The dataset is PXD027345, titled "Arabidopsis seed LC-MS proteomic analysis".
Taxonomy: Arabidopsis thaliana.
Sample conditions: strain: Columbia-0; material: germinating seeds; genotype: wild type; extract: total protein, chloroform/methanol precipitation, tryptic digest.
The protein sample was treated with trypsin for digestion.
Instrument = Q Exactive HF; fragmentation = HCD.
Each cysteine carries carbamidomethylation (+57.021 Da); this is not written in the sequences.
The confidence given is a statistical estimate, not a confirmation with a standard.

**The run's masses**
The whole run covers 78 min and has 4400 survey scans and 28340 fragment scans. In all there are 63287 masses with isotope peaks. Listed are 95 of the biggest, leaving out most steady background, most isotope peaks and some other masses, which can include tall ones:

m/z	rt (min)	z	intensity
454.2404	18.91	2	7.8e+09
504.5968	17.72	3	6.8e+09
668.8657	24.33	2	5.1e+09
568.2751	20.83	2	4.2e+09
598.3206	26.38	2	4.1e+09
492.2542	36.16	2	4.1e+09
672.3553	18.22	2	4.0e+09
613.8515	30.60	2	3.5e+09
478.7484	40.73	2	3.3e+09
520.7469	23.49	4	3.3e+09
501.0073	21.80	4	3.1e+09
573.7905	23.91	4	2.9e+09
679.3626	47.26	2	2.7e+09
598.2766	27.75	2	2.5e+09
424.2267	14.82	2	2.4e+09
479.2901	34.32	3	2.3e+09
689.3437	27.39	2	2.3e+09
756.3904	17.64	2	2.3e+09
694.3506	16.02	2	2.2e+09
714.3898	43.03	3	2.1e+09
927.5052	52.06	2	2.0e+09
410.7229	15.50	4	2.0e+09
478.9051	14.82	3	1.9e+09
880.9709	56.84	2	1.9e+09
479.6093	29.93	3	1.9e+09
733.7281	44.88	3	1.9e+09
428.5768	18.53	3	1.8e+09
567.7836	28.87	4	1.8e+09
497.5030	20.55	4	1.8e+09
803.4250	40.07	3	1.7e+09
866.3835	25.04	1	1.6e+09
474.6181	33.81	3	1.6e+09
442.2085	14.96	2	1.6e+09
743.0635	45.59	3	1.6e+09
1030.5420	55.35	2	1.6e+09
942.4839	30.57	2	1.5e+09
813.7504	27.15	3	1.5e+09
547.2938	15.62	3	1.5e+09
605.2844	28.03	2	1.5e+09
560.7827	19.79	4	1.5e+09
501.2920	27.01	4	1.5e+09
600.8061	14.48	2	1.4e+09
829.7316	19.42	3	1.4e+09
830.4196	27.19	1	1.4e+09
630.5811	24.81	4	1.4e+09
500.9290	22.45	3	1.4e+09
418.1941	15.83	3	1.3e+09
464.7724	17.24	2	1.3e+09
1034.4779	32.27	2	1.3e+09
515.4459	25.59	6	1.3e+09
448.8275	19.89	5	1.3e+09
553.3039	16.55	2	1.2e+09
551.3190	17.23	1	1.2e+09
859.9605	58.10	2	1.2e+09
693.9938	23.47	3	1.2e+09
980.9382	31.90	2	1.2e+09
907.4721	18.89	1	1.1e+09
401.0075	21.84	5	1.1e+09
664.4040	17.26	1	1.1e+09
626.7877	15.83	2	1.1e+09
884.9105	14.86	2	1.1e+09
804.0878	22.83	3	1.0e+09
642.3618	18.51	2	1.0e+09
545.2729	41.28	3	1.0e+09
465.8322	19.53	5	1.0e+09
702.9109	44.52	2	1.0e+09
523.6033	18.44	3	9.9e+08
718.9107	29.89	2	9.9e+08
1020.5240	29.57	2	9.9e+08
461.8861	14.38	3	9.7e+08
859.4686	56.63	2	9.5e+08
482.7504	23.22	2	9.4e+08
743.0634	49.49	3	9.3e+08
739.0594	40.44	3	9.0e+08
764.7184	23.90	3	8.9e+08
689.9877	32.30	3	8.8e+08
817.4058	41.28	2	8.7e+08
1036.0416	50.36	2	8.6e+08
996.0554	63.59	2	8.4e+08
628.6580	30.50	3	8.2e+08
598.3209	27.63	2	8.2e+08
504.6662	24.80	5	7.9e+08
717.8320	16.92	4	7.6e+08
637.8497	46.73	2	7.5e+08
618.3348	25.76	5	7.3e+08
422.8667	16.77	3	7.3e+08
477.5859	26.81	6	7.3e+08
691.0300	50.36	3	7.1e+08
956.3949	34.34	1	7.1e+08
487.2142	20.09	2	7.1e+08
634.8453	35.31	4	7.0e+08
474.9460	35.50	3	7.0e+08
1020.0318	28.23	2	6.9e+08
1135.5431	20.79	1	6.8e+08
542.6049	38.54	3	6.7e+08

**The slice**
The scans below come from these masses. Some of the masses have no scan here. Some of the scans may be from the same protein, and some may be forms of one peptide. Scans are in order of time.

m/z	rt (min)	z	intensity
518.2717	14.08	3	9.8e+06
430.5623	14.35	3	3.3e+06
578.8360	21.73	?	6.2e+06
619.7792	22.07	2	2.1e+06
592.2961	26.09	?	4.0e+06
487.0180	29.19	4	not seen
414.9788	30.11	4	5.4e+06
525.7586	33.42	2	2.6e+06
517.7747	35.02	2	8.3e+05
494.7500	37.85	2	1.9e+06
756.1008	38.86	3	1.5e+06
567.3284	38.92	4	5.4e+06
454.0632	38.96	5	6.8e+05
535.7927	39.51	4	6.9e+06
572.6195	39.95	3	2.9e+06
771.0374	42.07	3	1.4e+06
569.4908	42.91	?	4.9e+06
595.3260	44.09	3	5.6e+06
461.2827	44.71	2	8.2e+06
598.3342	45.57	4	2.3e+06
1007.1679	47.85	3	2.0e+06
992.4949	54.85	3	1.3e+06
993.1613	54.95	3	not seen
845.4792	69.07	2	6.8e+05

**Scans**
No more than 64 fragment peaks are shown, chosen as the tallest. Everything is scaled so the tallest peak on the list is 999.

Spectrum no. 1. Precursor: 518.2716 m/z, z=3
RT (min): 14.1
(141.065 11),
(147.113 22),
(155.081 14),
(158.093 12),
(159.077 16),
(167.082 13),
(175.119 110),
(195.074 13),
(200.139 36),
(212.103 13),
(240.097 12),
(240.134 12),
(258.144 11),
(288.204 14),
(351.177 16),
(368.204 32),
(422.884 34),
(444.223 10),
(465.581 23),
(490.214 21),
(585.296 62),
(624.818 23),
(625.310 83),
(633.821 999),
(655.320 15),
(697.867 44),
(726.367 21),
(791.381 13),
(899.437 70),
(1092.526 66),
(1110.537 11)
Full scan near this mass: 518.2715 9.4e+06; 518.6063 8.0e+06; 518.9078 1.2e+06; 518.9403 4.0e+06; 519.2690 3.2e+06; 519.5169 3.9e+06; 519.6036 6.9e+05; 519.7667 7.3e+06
Best candidate: SAKPGGRPFGGPPGDR [probable, 90%]
Source protein: Small ribosomal subunit protein eS10z (RPS10A, Q9SW09) (or a close relative)
Ions assigned: 141.065 [b2-H2O], 155.081 [int(PG)], 158.093 [y1-NH3], 159.077 [b2], 175.119 [y1], 200.139 [int(AK)], 212.103 [int(PGG)], 368.204 [int(PGGR)], 422.884 [y13^3+], 444.223 [y4], 465.581 [y14^3+], 585.296 [y12^2+], 624.818 [y13-H2O^2+], 625.310 [y13-NH3^2+], 633.821 [y13^2+], 655.320 [y7], 697.867 [y14^2+], 899.437 [y9]

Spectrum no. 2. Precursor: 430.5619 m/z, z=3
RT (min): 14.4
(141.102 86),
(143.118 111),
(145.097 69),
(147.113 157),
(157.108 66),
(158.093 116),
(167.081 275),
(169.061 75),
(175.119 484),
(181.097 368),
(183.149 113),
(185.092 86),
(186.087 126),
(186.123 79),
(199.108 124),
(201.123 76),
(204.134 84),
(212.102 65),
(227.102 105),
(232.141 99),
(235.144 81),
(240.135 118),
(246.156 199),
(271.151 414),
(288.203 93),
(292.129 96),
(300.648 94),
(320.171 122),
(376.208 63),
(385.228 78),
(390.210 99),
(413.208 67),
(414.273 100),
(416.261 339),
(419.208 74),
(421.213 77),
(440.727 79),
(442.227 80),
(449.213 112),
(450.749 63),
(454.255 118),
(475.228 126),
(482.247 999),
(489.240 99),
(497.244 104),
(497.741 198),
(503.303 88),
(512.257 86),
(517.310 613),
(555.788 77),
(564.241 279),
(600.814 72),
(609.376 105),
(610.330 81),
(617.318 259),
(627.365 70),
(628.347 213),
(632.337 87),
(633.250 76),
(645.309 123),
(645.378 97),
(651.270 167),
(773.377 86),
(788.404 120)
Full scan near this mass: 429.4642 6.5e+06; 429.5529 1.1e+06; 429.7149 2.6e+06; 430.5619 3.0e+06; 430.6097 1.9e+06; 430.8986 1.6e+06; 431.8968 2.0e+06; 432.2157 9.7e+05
Best candidate: RGGPNYQTGLAR [confident, 99%]
Source protein: ATP-citrate synthase alpha chain protein 3 (ACLA-3, O80526)
Ions assigned: 157.108 [y1-H2O], 158.093 [y1-NH3], 175.119 [y1], 212.102 [int(GGP)], 246.156 [y2], 271.151 [b3], 416.261 [y4], 454.255 [a5], 482.247 [b5], 517.310 [y5], 617.318 [a6], 628.347 [y6-NH3], 645.309 [b6]

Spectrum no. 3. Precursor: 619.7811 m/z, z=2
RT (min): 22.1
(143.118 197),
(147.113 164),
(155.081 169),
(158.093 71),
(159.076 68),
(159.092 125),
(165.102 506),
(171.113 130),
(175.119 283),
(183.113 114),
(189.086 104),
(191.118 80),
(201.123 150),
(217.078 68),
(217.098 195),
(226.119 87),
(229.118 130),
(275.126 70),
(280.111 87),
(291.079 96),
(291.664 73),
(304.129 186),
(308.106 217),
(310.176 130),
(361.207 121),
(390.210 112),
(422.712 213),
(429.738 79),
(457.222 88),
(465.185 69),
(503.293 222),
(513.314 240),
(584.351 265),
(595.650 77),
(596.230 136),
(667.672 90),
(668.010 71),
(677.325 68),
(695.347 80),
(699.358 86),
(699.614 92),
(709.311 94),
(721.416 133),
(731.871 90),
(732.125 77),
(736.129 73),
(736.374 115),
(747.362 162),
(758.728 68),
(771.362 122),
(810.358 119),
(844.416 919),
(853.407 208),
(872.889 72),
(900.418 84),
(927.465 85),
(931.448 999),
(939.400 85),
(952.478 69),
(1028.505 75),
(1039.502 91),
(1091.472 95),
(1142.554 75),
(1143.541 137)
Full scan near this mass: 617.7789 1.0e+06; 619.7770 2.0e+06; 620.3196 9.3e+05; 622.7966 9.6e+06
Best candidate: FCSPEDLTNR [confident, 99%]
Source protein: Nucleic acid-binding, OB-fold-like protein (At2g40660, Q93VB0)
Ions assigned: 158.093 [y1-NH3], 175.119 [y1], 280.111 [a2], 308.106 [b2], 390.210 [y3], 422.712 [y7^2+], 457.222 [y8-H2O^2+], 503.293 [y4], 747.362 [y6], 844.416 [y7], 931.448 [y8], 1091.472 [y9]

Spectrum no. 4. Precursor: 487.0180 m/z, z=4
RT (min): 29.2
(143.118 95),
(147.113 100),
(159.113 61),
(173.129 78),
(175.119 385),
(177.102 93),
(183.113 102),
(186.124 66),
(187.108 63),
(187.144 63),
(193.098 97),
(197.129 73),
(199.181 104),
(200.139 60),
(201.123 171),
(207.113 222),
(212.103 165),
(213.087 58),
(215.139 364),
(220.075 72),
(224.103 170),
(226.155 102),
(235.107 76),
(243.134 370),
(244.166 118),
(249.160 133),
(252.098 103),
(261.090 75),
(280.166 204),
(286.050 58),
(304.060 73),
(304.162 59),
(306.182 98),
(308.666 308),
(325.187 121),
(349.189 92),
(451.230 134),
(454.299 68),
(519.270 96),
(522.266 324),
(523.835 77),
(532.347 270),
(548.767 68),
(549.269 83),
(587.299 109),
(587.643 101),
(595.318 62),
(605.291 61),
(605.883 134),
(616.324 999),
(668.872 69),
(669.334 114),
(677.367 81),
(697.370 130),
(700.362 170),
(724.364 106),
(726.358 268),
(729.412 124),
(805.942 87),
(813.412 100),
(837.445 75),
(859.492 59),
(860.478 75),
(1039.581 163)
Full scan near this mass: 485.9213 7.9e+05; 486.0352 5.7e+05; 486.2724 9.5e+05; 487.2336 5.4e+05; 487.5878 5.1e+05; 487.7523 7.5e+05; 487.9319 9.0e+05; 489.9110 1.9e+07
Best candidate: VSFSGIEGKPEDVLNPKK isolated at M+1 [possible, 40%]
Source protein: Nucleic acid-binding, OB-fold-like protein (At2g40660, Q93VB0), if the peptide is right
Ions assigned: 147.113 [y1], 159.113 [a2], 187.108 [b2], 306.182 [a3], 677.367 [y12^2+], 805.942 [y15^2+], 1039.581 [y9]

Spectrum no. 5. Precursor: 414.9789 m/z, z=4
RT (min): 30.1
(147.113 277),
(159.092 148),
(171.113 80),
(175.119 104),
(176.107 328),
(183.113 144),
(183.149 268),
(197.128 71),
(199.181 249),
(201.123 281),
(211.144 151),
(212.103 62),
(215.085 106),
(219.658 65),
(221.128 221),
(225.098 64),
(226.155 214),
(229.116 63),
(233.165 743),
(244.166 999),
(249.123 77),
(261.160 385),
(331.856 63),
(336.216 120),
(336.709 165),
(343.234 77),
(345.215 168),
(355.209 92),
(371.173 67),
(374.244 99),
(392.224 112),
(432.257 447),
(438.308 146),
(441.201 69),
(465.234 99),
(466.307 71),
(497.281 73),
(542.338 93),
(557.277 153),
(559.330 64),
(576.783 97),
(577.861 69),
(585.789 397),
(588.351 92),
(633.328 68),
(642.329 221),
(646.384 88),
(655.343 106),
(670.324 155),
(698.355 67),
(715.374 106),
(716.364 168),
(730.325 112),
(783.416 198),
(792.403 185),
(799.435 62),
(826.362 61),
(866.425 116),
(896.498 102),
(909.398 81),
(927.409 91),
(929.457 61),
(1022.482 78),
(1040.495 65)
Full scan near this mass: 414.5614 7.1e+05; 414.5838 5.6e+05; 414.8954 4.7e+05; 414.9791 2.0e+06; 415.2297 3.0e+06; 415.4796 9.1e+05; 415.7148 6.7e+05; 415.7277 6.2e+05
Best candidate: IFLLGPSHHFYTPK [confident, 99%]
Source protein: AmmeMemoRadiSam system protein B (At2g25280, Q9SIR5)
Ions assigned: 147.113 [y1], 171.113 [int(LG)], 225.098 [int(SH)], 226.155 [y2-H2O], 233.165 [a2], 244.166 [y2], 261.160 [b2], 345.215 [y3], 374.244 [b3], 465.234 [y7^2+], 557.277 [y9^2+], 576.783 [y10-H2O^2+], 585.789 [y10^2+], 633.328 [y11-H2O^2+], 642.329 [y11^2+], 655.343 [y5], 792.403 [y6], 929.457 [y7]

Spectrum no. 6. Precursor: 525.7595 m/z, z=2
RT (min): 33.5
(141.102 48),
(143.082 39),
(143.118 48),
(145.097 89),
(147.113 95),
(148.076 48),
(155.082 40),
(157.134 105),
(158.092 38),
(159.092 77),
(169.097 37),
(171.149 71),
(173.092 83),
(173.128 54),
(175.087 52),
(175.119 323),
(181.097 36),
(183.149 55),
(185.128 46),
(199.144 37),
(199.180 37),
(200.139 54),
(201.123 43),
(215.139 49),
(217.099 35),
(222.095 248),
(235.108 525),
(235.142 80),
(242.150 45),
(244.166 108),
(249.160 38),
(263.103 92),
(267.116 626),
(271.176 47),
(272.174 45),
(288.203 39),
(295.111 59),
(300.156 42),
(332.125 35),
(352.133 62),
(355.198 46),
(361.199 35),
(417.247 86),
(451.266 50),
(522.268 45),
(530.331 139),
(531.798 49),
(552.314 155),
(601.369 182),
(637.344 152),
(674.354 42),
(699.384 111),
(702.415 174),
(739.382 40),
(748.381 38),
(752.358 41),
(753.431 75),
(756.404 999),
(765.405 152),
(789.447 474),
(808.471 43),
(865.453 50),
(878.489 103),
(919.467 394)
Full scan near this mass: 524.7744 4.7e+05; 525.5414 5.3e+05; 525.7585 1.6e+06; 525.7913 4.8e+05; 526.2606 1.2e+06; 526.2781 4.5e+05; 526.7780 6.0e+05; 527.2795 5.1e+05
Best candidate: MYGFTYLR [confident, 99%]
Source protein: Beta-amylase 5 (BAM5, P25853)
Ions assigned: 158.092 [y1-NH3], 175.119 [y1], 267.116 [a2], 271.176 [y2-NH3], 288.203 [y2], 295.111 [b2], 352.133 [b3], 451.266 [y3], 552.314 [y4], 699.384 [y5], 739.382 [y6-NH3], 756.404 [y6], 919.467 [y7]

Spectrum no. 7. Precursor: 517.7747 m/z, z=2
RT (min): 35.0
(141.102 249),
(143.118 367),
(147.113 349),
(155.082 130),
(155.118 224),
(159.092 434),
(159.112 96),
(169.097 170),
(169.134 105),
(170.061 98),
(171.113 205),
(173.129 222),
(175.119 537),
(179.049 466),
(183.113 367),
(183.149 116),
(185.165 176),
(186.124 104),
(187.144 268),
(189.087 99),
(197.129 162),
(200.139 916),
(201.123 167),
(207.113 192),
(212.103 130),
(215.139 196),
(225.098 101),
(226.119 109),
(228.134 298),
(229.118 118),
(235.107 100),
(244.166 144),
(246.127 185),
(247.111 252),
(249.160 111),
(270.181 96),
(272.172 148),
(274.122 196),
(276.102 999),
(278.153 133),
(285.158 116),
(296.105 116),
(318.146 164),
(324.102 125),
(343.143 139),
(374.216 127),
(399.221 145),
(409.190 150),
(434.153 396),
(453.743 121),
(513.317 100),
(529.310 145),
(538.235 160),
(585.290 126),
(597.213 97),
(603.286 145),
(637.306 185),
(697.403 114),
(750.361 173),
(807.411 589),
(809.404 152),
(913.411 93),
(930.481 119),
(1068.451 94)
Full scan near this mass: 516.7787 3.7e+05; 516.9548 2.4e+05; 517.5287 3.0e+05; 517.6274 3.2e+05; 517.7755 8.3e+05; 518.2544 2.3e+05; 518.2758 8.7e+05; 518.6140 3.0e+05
Best candidate: NLGLVEMMK [confident, 99%]
Source protein: 3-oxo-Delta(4,5)-steroid 5-beta-reductase (VEP1, Q9STX2)
Ions assigned: 147.113 [y1], 200.139 [a2], 228.134 [b2], 270.181 [int(GLV)], 278.153 [y2], 285.158 [b3], 399.221 [int(GLVE)], 409.190 [y3], 538.235 [y4], 637.306 [y5], 807.411 [y7]

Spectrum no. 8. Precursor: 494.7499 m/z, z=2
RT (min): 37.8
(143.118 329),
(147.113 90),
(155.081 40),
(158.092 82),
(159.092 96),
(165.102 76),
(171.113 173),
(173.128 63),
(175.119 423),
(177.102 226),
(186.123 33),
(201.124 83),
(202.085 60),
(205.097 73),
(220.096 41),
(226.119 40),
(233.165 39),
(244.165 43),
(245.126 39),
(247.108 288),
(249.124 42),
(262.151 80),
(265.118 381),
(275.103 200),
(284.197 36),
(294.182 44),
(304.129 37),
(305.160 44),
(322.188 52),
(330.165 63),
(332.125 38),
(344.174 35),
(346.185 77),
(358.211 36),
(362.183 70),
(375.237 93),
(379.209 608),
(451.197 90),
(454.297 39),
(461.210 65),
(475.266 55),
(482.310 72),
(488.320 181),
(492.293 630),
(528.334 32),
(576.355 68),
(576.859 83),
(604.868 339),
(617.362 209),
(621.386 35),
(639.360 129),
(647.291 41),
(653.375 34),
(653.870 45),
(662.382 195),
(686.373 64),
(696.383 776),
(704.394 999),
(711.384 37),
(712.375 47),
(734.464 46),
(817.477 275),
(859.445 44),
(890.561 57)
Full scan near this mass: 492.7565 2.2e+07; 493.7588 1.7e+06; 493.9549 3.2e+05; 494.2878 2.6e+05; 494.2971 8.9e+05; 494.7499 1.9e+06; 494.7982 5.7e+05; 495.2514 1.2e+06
Best candidate: EYGFLGFR [confident, 99%]
Source protein: 3-oxo-Delta(4,5)-steroid 5-beta-reductase (VEP1, Q9STX2)
Ions assigned: 158.092 [y1-NH3], 175.119 [y1], 265.118 [a2], 275.103 [b2-H2O], 305.160 [y2-NH3], 322.188 [y2], 332.125 [b3-H2O], 362.183 [y3-NH3], 379.209 [y3], 475.266 [y4-NH3], 492.293 [y4], 639.360 [y5], 696.383 [y6], 859.445 [y7]
Looks chimeric with: GLISEIISR [z=2] - 171.113 [b2], 262.151 [y2], 284.197 [b3], 375.237 [y3], 488.320 [y4], 617.362 [y5], 704.394 [y6], 817.477 [y7]

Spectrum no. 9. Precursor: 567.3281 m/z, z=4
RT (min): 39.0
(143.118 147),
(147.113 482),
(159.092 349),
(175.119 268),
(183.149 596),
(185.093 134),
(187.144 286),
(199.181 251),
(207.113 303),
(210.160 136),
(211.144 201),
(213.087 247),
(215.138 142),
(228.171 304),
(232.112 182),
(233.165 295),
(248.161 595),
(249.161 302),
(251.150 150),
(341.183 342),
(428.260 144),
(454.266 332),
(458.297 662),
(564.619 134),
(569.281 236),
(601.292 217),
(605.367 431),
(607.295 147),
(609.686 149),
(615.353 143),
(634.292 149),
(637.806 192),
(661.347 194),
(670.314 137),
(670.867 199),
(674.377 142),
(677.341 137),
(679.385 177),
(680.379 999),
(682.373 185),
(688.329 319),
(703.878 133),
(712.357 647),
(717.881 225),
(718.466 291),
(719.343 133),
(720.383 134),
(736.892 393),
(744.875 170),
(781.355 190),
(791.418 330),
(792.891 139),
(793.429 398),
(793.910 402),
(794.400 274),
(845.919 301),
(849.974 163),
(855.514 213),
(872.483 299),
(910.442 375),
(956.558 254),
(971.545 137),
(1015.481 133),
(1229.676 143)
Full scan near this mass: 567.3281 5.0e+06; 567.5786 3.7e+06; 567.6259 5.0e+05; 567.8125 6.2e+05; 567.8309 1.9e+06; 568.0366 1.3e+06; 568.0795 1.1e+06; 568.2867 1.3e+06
Best candidate: KVPDKLLDQSSVTHLFPITK [confident, 99%]
Source protein: Proteasome subunit alpha type-6-A (PAA1, O81146)
Ions assigned: 147.113 [y1], 210.160 [b2-H2O], 211.144 [b2-NH3], 228.171 [b2], 248.161 [y2], 341.183 [int(PDK)], 428.260 [y7^2+], 454.266 [int(PDKL)], 458.297 [y4], 605.367 [y5], 609.686 [y16^3+], 615.353 [y11^2+], 670.867 [y12-NH3^2+], 679.385 [y12^2+], 680.379 [y18^3+], 682.373 [int(PDKLLD)], 736.892 [y13^2+], 793.429 [y14^2+], 849.974 [y15^2+], 855.514 [y7], 956.558 [y8], 971.545 [y17^2+], 1229.676 [y11]

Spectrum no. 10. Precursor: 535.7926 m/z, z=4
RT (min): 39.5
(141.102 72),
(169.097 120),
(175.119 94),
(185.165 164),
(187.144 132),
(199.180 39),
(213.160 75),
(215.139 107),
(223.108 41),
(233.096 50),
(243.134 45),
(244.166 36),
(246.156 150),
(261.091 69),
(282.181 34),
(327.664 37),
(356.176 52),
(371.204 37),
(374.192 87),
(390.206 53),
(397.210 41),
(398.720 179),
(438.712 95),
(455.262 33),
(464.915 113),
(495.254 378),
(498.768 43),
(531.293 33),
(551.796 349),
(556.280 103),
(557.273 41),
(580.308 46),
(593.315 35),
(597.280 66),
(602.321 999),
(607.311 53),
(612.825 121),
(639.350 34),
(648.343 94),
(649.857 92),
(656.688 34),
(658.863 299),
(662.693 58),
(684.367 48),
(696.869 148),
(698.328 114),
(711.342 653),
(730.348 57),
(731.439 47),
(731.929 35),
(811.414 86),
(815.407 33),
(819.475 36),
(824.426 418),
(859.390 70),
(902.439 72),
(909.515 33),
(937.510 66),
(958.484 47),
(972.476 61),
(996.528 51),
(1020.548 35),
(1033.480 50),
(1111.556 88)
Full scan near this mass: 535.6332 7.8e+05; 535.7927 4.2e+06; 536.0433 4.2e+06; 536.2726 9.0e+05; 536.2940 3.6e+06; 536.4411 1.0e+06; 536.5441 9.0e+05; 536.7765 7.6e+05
Best candidate: GPVREGDILTLLESEREAR [confident, 99%]
Source protein: Small ribosomal subunit protein eS28z/eS28y (RPS28A, Q9SR73)
Ions assigned: 175.119 [y1], 187.144 [int(LT-CO)], 215.139 [int(LT)], 243.134 [int(LE)], 246.156 [y2], 356.176 [b7^2+], 374.192 [y6^2+], 438.712 [y7^2+], 495.254 [y8^2+], 551.796 [y9^2+], 593.315 [y10-H2O^2+], 602.321 [y10^2+], 649.857 [y11-H2O^2+], 658.863 [y11^2+], 662.693 [y17^3+], 711.342 [b7], 730.348 [y6-NH3], 824.426 [b8], 859.390 [y7-NH3], 909.515 [a9], 937.510 [b9], 972.476 [y8-NH3], 1020.548 [b10-H2O]

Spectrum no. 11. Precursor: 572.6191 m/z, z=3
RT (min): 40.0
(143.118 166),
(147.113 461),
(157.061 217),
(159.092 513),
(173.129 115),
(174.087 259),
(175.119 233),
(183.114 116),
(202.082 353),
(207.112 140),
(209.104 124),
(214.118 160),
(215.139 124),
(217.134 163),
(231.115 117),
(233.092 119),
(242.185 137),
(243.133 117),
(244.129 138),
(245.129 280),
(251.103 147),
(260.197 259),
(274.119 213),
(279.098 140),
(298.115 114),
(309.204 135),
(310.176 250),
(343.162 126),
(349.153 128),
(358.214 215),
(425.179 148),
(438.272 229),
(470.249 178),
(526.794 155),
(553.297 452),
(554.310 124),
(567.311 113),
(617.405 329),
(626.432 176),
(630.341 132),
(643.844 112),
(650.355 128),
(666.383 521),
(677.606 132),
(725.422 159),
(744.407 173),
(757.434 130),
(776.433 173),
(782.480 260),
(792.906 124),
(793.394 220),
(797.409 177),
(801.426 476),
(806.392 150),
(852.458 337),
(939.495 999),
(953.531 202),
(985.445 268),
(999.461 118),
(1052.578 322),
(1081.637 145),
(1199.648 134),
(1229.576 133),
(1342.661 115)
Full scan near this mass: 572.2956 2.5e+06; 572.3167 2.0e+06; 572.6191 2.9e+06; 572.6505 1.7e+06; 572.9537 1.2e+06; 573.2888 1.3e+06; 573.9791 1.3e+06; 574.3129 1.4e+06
Best candidate: NSNNSFISWIDKYK [confident, 99%]
Source protein: 3-oxo-Delta(4,5)-steroid 5-beta-reductase (VEP1, Q9STX2)
Ions assigned: 147.113 [y1], 159.092 [Imm-W], 174.087 [a2], 202.082 [b2], 298.115 [b3-H2O], 310.176 [y2], 349.153 [int(NSF)], 438.272 [y3], 470.249 [y7^2+], 526.794 [y8^2+], 553.297 [y4], 643.844 [y10^2+], 666.383 [y5], 852.458 [y6], 939.495 [y7], 1052.578 [y8], 1199.648 [y9]

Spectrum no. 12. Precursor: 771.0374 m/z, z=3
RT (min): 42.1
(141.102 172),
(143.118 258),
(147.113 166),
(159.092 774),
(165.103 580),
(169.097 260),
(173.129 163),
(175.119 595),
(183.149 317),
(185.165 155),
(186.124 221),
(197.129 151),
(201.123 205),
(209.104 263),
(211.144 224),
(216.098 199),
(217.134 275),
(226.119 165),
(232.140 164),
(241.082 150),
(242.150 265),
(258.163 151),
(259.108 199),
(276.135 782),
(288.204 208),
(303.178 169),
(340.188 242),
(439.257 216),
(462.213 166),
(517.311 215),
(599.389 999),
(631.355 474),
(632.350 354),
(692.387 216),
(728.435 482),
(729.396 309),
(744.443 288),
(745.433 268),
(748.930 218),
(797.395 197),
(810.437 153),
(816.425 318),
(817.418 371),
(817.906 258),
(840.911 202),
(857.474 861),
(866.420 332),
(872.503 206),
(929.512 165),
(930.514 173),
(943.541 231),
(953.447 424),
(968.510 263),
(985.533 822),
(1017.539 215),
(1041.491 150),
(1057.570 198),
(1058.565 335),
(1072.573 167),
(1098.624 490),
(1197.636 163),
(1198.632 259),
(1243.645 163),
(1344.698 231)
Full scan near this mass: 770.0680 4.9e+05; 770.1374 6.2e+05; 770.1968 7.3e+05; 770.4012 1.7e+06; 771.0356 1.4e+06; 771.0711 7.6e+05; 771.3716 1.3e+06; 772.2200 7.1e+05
Best candidate: SQGATGWLVNTGWSGGSYGVGNR [possible, 50%]
Source protein: Phosphoenolpyruvate carboxykinase (ATP) 1 (PCK1, Q9T074), if the peptide is right
Ions assigned: 159.092 [Imm-W], 175.119 [y1], 216.098 [b2], 866.420 [y9], 953.447 [y10]

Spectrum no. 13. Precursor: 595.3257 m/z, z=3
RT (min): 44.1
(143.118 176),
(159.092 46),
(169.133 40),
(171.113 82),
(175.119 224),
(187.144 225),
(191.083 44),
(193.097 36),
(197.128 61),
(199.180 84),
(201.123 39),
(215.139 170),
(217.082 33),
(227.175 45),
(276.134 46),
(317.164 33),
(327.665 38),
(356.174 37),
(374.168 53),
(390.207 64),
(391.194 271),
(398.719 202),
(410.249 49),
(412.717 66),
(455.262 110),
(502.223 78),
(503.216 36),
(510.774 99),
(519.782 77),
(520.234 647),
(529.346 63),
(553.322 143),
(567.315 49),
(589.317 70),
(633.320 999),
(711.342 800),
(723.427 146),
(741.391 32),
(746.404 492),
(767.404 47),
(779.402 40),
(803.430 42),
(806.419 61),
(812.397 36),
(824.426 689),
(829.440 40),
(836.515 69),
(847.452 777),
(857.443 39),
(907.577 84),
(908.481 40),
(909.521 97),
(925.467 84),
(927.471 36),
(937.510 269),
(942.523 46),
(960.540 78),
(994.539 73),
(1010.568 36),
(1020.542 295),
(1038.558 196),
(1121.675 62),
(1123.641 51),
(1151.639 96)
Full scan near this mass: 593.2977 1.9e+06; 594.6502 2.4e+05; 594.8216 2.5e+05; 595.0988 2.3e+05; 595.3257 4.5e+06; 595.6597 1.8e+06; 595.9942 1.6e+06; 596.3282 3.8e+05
Compared with scan 10, the neutral mass is about 356.19 Da lighter. Recurring here: scan 10's b7, b7^2+, b8, b9 and y1. Shifted by that mass, divided by the ion's charge: scan 10's y8^2+ to 317.164 (y5^2+ here).
Best candidate: GPVREGDILTLLESER [confident, 99%]
Source protein: Small ribosomal subunit protein eS28z/eS28y (RPS28A, Q9SR73)
Ions assigned: 169.133 [int(PV-CO)], 175.119 [y1], 187.144 [int(LT-CO)], 197.128 [int(PV)], 199.180 [int(IL-CO)], 215.139 [int(LT)], 217.082 [int(ES)], 227.175 [int(IL)], 317.164 [y5^2+], 356.174 [b7^2+], 374.168 [y3-NH3], 391.194 [y3], 410.249 [b4], 412.717 [b8^2+], 502.223 [y4-H2O], 510.774 [b10-H2O^2+], 519.782 [b10^2+], 520.234 [y4], 567.315 [b11-H2O^2+], 589.317 [prec-H2O^3+], 633.320 [y5], 711.342 [b7], 746.404 [y6], 806.419 [b8-H2O], 824.426 [b8], 829.440 [y7-H2O], 847.452 [y7], 909.521 [a9], 937.510 [b9], 942.523 [y8-H2O], 960.540 [y8], 1010.568 [a10], 1020.542 [b10-H2O], 1038.558 [b10], 1123.641 [a11], 1151.639 [b11]

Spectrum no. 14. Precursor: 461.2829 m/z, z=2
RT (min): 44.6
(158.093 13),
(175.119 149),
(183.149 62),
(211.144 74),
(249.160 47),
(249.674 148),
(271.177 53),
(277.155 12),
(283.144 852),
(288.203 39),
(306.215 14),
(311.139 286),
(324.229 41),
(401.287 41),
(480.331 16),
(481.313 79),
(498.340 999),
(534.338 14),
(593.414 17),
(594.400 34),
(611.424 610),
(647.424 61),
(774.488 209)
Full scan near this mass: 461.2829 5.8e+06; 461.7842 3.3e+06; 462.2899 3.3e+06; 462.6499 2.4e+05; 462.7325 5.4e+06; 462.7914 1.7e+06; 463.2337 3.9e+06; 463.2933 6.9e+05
Best candidate: FYLPILR [confident, 99%]
Source protein: Bifunctional inhibitor/plant lipid transfer protein/seed storage helical domain-containing protein (At5g55410, A0A654GB76)
Ions assigned: 158.093 [y1-NH3], 175.119 [y1], 183.149 [int(LP-CO)], 211.144 [int(LP)], 249.160 [int(YL-CO)], 249.674 [y4^2+], 271.177 [y2-NH3], 277.155 [int(YL)], 283.144 [a2], 288.203 [y2], 306.215 [y5^2+], 311.139 [b2], 324.229 [int(LPI)], 401.287 [y3], 480.331 [y4-H2O], 481.313 [y4-NH3], 498.340 [y4], 594.400 [y5-NH3], 611.424 [y5], 774.488 [y6]

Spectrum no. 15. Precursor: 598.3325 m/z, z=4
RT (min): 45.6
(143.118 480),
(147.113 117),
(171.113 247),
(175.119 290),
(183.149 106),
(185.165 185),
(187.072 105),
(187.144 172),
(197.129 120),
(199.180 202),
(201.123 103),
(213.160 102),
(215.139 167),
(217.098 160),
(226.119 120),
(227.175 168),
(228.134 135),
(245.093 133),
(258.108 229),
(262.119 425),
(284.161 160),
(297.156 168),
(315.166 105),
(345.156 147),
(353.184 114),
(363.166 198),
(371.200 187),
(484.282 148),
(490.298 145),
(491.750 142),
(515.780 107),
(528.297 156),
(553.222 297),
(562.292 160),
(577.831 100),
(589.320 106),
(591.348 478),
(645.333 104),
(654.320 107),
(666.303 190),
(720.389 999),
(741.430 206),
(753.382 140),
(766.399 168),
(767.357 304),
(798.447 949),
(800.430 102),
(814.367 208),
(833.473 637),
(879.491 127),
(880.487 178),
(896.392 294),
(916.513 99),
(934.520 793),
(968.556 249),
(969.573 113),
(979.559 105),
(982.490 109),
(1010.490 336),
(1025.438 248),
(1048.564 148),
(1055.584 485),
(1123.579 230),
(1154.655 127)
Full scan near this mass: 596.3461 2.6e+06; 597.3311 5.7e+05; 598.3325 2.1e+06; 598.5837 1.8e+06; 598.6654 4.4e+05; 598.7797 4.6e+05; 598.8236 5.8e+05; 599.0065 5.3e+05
Best candidate: AGEVADRDPVLLVSGIGGSILHSK [confident, 99%]
Source protein: Phospholipase A(1) LCAT3 (LCAT3, Q93V61)
Ions assigned: 147.113 [y1], 228.134 [int(GIG)], 258.108 [b3], 315.166 [int(SGIG)], 371.200 [y3], 484.282 [y4], 528.297 [y11^2+], 562.292 [b11^2+], 577.831 [y12^2+], 741.430 [y7], 798.447 [y8], 814.367 [b8], 968.556 [y10], 982.490 [a10], 1010.490 [b10], 1055.584 [y11], 1123.579 [b11], 1154.655 [y12]

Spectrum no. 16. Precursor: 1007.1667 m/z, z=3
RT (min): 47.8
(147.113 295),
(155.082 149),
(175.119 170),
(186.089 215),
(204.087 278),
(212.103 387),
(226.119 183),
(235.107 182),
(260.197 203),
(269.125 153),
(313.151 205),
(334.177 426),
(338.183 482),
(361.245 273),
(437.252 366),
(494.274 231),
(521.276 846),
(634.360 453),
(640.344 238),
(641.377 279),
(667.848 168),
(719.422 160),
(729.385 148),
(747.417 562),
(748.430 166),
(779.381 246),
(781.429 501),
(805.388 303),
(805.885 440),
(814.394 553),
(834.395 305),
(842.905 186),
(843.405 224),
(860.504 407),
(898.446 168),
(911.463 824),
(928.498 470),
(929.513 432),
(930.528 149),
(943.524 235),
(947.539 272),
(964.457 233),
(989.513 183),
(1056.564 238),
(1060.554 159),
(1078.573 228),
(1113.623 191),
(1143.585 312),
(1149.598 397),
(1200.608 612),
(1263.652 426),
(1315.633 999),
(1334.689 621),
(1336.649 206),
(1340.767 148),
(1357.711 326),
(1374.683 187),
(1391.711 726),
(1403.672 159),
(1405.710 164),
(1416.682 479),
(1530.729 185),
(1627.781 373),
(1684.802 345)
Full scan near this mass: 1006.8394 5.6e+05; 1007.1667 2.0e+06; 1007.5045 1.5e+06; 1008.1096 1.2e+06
Best candidate: LSHVGPGVLSMANAGPNTN[Deamidated]GSQFFICTIK isolated at M+1 [probable, 90%]
Source protein: Photosynthetic NDH subunit of lumenal location 5, chloroplastic (PNSL5, Q9ASS6)
Ions assigned: 147.113 [y1], 155.082 [int(GP)], 186.089 [int(AN)], 212.103 [int(PN)], 226.119 [int(AGP)], 260.197 [y2], 269.125 [int(GPN)], 313.151 [int(PNT)], 338.183 [b3], 361.245 [y3], 437.252 [b4], 494.274 [b5], 521.276 [y4], 634.360 [y5], 667.848 [b14^2+], 719.422 [a8], 747.417 [b8], 781.429 [y6], 805.388 [y14-H2O^2+], 805.885 [y14-NH3^2+], 814.394 [y14^2+], 834.395 [y15-NH3^2+], 842.905 [y15^2+], 843.405 [y15^2+ isotope], 860.504 [b9], 911.463 [y7-NH3], 928.498 [y7], 929.513 [b10-H2O], 947.539 [b10], 1056.564 [y8], 1060.554 [b11-H2O], 1078.573 [b11], 1143.585 [y9], 1200.608 [y10], 1263.652 [b13], 1315.633 [y11], 1334.689 [b14], 1374.683 [b15-NH3], 1391.711 [b15], 1416.682 [y12], 1530.729 [y13], 1627.781 [y14], 1684.802 [y15]

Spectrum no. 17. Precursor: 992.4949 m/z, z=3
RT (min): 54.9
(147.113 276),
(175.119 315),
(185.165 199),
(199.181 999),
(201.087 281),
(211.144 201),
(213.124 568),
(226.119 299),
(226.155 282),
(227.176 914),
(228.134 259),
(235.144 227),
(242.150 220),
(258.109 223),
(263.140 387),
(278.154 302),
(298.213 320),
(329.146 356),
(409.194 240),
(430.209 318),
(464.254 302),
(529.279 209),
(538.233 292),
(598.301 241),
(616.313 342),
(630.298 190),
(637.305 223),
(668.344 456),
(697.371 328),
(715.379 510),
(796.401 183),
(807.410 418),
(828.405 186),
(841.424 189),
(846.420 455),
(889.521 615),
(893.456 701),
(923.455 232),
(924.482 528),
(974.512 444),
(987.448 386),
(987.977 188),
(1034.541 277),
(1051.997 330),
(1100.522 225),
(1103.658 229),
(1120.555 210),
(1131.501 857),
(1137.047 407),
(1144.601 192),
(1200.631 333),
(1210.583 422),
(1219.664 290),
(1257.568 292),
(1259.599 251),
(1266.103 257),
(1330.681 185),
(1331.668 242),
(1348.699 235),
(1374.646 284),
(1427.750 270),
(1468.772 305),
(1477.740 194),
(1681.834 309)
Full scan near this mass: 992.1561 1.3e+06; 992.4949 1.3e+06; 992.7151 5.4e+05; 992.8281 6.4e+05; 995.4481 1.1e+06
Best candidate: ILAEQFGIEEYGFEEGKNLGLVEMMK isolated at M+1 [confident, 99%]
Source protein: 3-oxo-Delta(4,5)-steroid 5-beta-reductase (VEP1, Q9STX2)
Ions assigned: 147.113 [y1], 199.181 [a2], 227.176 [b2], 278.154 [y2], 298.213 [b3], 329.146 [int(AEQ)], 409.194 [y3], 538.233 [y4], 637.305 [y5], 807.410 [y7], 841.424 [y15^2+], 1034.541 [y9], 1051.997 [y18^2+], 1137.047 [y20^2+], 1210.583 [y21^2+], 1219.664 [y11], 1266.103 [y22-NH3^2+], 1330.681 [y12-H2O], 1331.668 [y12-NH3], 1348.699 [y12], 1374.646 [y24^2+], 1477.740 [y13], 1681.834 [y15]

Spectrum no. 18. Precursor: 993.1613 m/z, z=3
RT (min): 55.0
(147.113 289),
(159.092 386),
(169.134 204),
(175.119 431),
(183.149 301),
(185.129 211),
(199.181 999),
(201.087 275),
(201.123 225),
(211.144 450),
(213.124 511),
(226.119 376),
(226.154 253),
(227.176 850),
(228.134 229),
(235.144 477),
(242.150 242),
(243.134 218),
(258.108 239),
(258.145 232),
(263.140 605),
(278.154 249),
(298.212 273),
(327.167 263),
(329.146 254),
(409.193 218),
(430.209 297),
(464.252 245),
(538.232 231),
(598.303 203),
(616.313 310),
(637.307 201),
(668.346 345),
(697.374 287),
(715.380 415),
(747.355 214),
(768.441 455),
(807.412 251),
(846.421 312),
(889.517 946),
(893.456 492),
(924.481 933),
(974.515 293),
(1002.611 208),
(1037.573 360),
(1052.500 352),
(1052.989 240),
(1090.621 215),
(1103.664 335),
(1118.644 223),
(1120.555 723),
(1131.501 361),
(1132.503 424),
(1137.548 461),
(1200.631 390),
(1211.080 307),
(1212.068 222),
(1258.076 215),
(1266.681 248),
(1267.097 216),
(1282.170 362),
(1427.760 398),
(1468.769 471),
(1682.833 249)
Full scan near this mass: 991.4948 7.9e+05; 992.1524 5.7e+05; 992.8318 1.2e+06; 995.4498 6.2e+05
Best candidate: ILAEQFGIEEYGFEEGKN[Deamidated]LGLVEMMK isolated at M+2 [probable, 90%]
Source protein: 3-oxo-Delta(4,5)-steroid 5-beta-reductase (VEP1, Q9STX2)
Ions assigned: 147.113 [y1], 199.181 [a2], 227.176 [b2], 278.154 [y2], 298.212 [b3], 329.146 [int(AEQ)], 409.193 [y3], 538.232 [y4], 637.307 [y5], 807.412 [y7], 1052.500 [y18^2+], 1137.548 [y20^2+], 1211.080 [y21^2+], 1682.833 [y15]

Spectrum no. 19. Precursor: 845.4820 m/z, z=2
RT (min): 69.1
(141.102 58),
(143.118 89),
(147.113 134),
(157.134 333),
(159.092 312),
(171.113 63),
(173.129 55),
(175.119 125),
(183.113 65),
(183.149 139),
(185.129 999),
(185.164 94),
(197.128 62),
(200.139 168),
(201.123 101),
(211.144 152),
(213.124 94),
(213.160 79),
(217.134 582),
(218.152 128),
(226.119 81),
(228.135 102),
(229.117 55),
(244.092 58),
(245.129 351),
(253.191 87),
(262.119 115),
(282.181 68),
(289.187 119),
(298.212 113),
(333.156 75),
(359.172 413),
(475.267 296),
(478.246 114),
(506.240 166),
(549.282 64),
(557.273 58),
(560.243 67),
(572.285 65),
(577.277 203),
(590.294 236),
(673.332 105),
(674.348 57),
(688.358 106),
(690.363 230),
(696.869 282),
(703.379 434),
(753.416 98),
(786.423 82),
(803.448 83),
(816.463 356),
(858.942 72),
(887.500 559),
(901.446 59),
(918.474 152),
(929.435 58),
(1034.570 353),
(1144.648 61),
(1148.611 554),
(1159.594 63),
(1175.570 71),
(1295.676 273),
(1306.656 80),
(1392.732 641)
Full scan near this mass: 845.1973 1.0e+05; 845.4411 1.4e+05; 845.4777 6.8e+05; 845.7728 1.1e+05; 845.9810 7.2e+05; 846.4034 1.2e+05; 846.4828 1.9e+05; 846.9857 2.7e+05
Best candidate: IALPFNFAILDWAAK [probable, 90%]
Source protein: Phospholipase A(1) LCAT3 (LCAT3, Q93V61)
Ions assigned: 147.113 [y1], 157.134 [a2], 159.092 [Imm-W], 183.149 [int(LP-CO)], 185.129 [b2], 200.139 [y2-H2O], 201.123 [y2-NH3], 211.144 [int(LP)], 217.134 [int(PF-CO)], 218.152 [y2], 229.117 [int(LD)], 245.129 [int(PF)], 262.119 [int(FN)], 282.181 [int(ALP)], 289.187 [y3], 298.212 [b3], 333.156 [int(NFA)], 359.172 [int(PFN)], 475.267 [y4], 506.240 [int(PFNF)], 572.285 [y5-H2O], 577.277 [int(PFNFA)], 590.294 [y5], 688.358 [y12-NH3^2+], 690.363 [int(PFNFAI)], 696.869 [y12^2+], 703.379 [y6], 753.416 [y13^2+], 786.423 [b7-NH3], 803.448 [b7], 816.463 [y7], 887.500 [y8], 1034.570 [y9], 1148.611 [y10], 1295.676 [y11], 1392.732 [y12]

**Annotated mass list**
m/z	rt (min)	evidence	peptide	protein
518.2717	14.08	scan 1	SAKPGGRPFGGPPGDR	RPS10A (or a close relative)
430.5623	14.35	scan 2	RGGPNYQTGLAR	ACLA-3
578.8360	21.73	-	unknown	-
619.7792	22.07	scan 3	FCSPEDLTNR	Nucleic acid-binding, OB-fold-like protein (Q93VB0)
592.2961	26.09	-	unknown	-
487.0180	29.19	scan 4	VSFSGIEGKPEDVLNPKK isolated at M+1 (only a guess)	Nucleic acid-binding, OB-fold-like protein (Q93VB0), if the peptide is right
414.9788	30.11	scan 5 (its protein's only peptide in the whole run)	IFLLGPSHHFYTPK	AmmeMemoRadiSam system protein B (Q9SIR5) (rests on one peptide)
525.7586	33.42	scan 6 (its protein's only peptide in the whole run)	MYGFTYLR	BAM5 (rests on one peptide)
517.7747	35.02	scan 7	NLGLVEMMK	VEP1
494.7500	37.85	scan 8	EYGFLGFR	VEP1
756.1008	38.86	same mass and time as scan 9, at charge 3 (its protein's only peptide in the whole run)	KVPDKLLDQSSVTHLFPITK	PAA1 (rests on one peptide)
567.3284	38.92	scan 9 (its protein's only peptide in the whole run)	KVPDKLLDQSSVTHLFPITK	PAA1 (rests on one peptide)
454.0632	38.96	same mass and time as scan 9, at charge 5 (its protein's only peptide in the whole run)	KVPDKLLDQSSVTHLFPITK	PAA1 (rests on one peptide)
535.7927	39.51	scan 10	GPVREGDILTLLESEREAR	RPS28A
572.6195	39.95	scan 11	NSNNSFISWIDKYK	VEP1
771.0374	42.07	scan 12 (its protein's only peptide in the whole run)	SQGATGWLVNTGWSGGSYGVGNR (uncertain)	PCK1, if the peptide is right (rests on one peptide)
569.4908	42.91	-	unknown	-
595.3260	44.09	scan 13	GPVREGDILTLLESER	RPS28A
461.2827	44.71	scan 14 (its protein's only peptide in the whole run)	FYLPILR	Bifunctional inhibitor/plant lipid transfer protein/seed storage helical domain-containing protein (A0A654GB76) (rests on one peptide)
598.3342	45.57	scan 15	AGEVADRDPVLLVSGIGGSILHSK	LCAT3
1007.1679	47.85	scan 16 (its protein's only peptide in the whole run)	LSHVGPGVLSMANAGPNTN[Deamidated]GSQFFICTIK isolated at M+1	PNSL5 (rests on one peptide)
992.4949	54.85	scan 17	ILAEQFGIEEYGFEEGKNLGLVEMMK isolated at M+1	VEP1
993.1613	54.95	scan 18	ILAEQFGIEEYGFEEGKN[Deamidated]LGLVEMMK isolated at M+2	VEP1
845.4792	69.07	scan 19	IALPFNFAILDWAAK	LCAT3

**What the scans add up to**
- Scans 7, 8, 11, 17 and 18: 4 peptides of 3-oxo-Delta(4,5)-steroid 5-beta-reductase (VEP1, Q9STX2). These scans cover residues 289-314 and 361-382 of its 388 residues.
- Scans 10 and 13: 2 peptides of Small ribosomal subunit protein eS28z/eS28y (RPS28A, Q9SR73). These scans cover residues 43-61 of its 64 residues.
- Scans 15 and 19: 2 peptides of Phospholipase A(1) LCAT3 (LCAT3, Q93V61). These scans cover residues 17-40 and 312-326 of its 447 residues.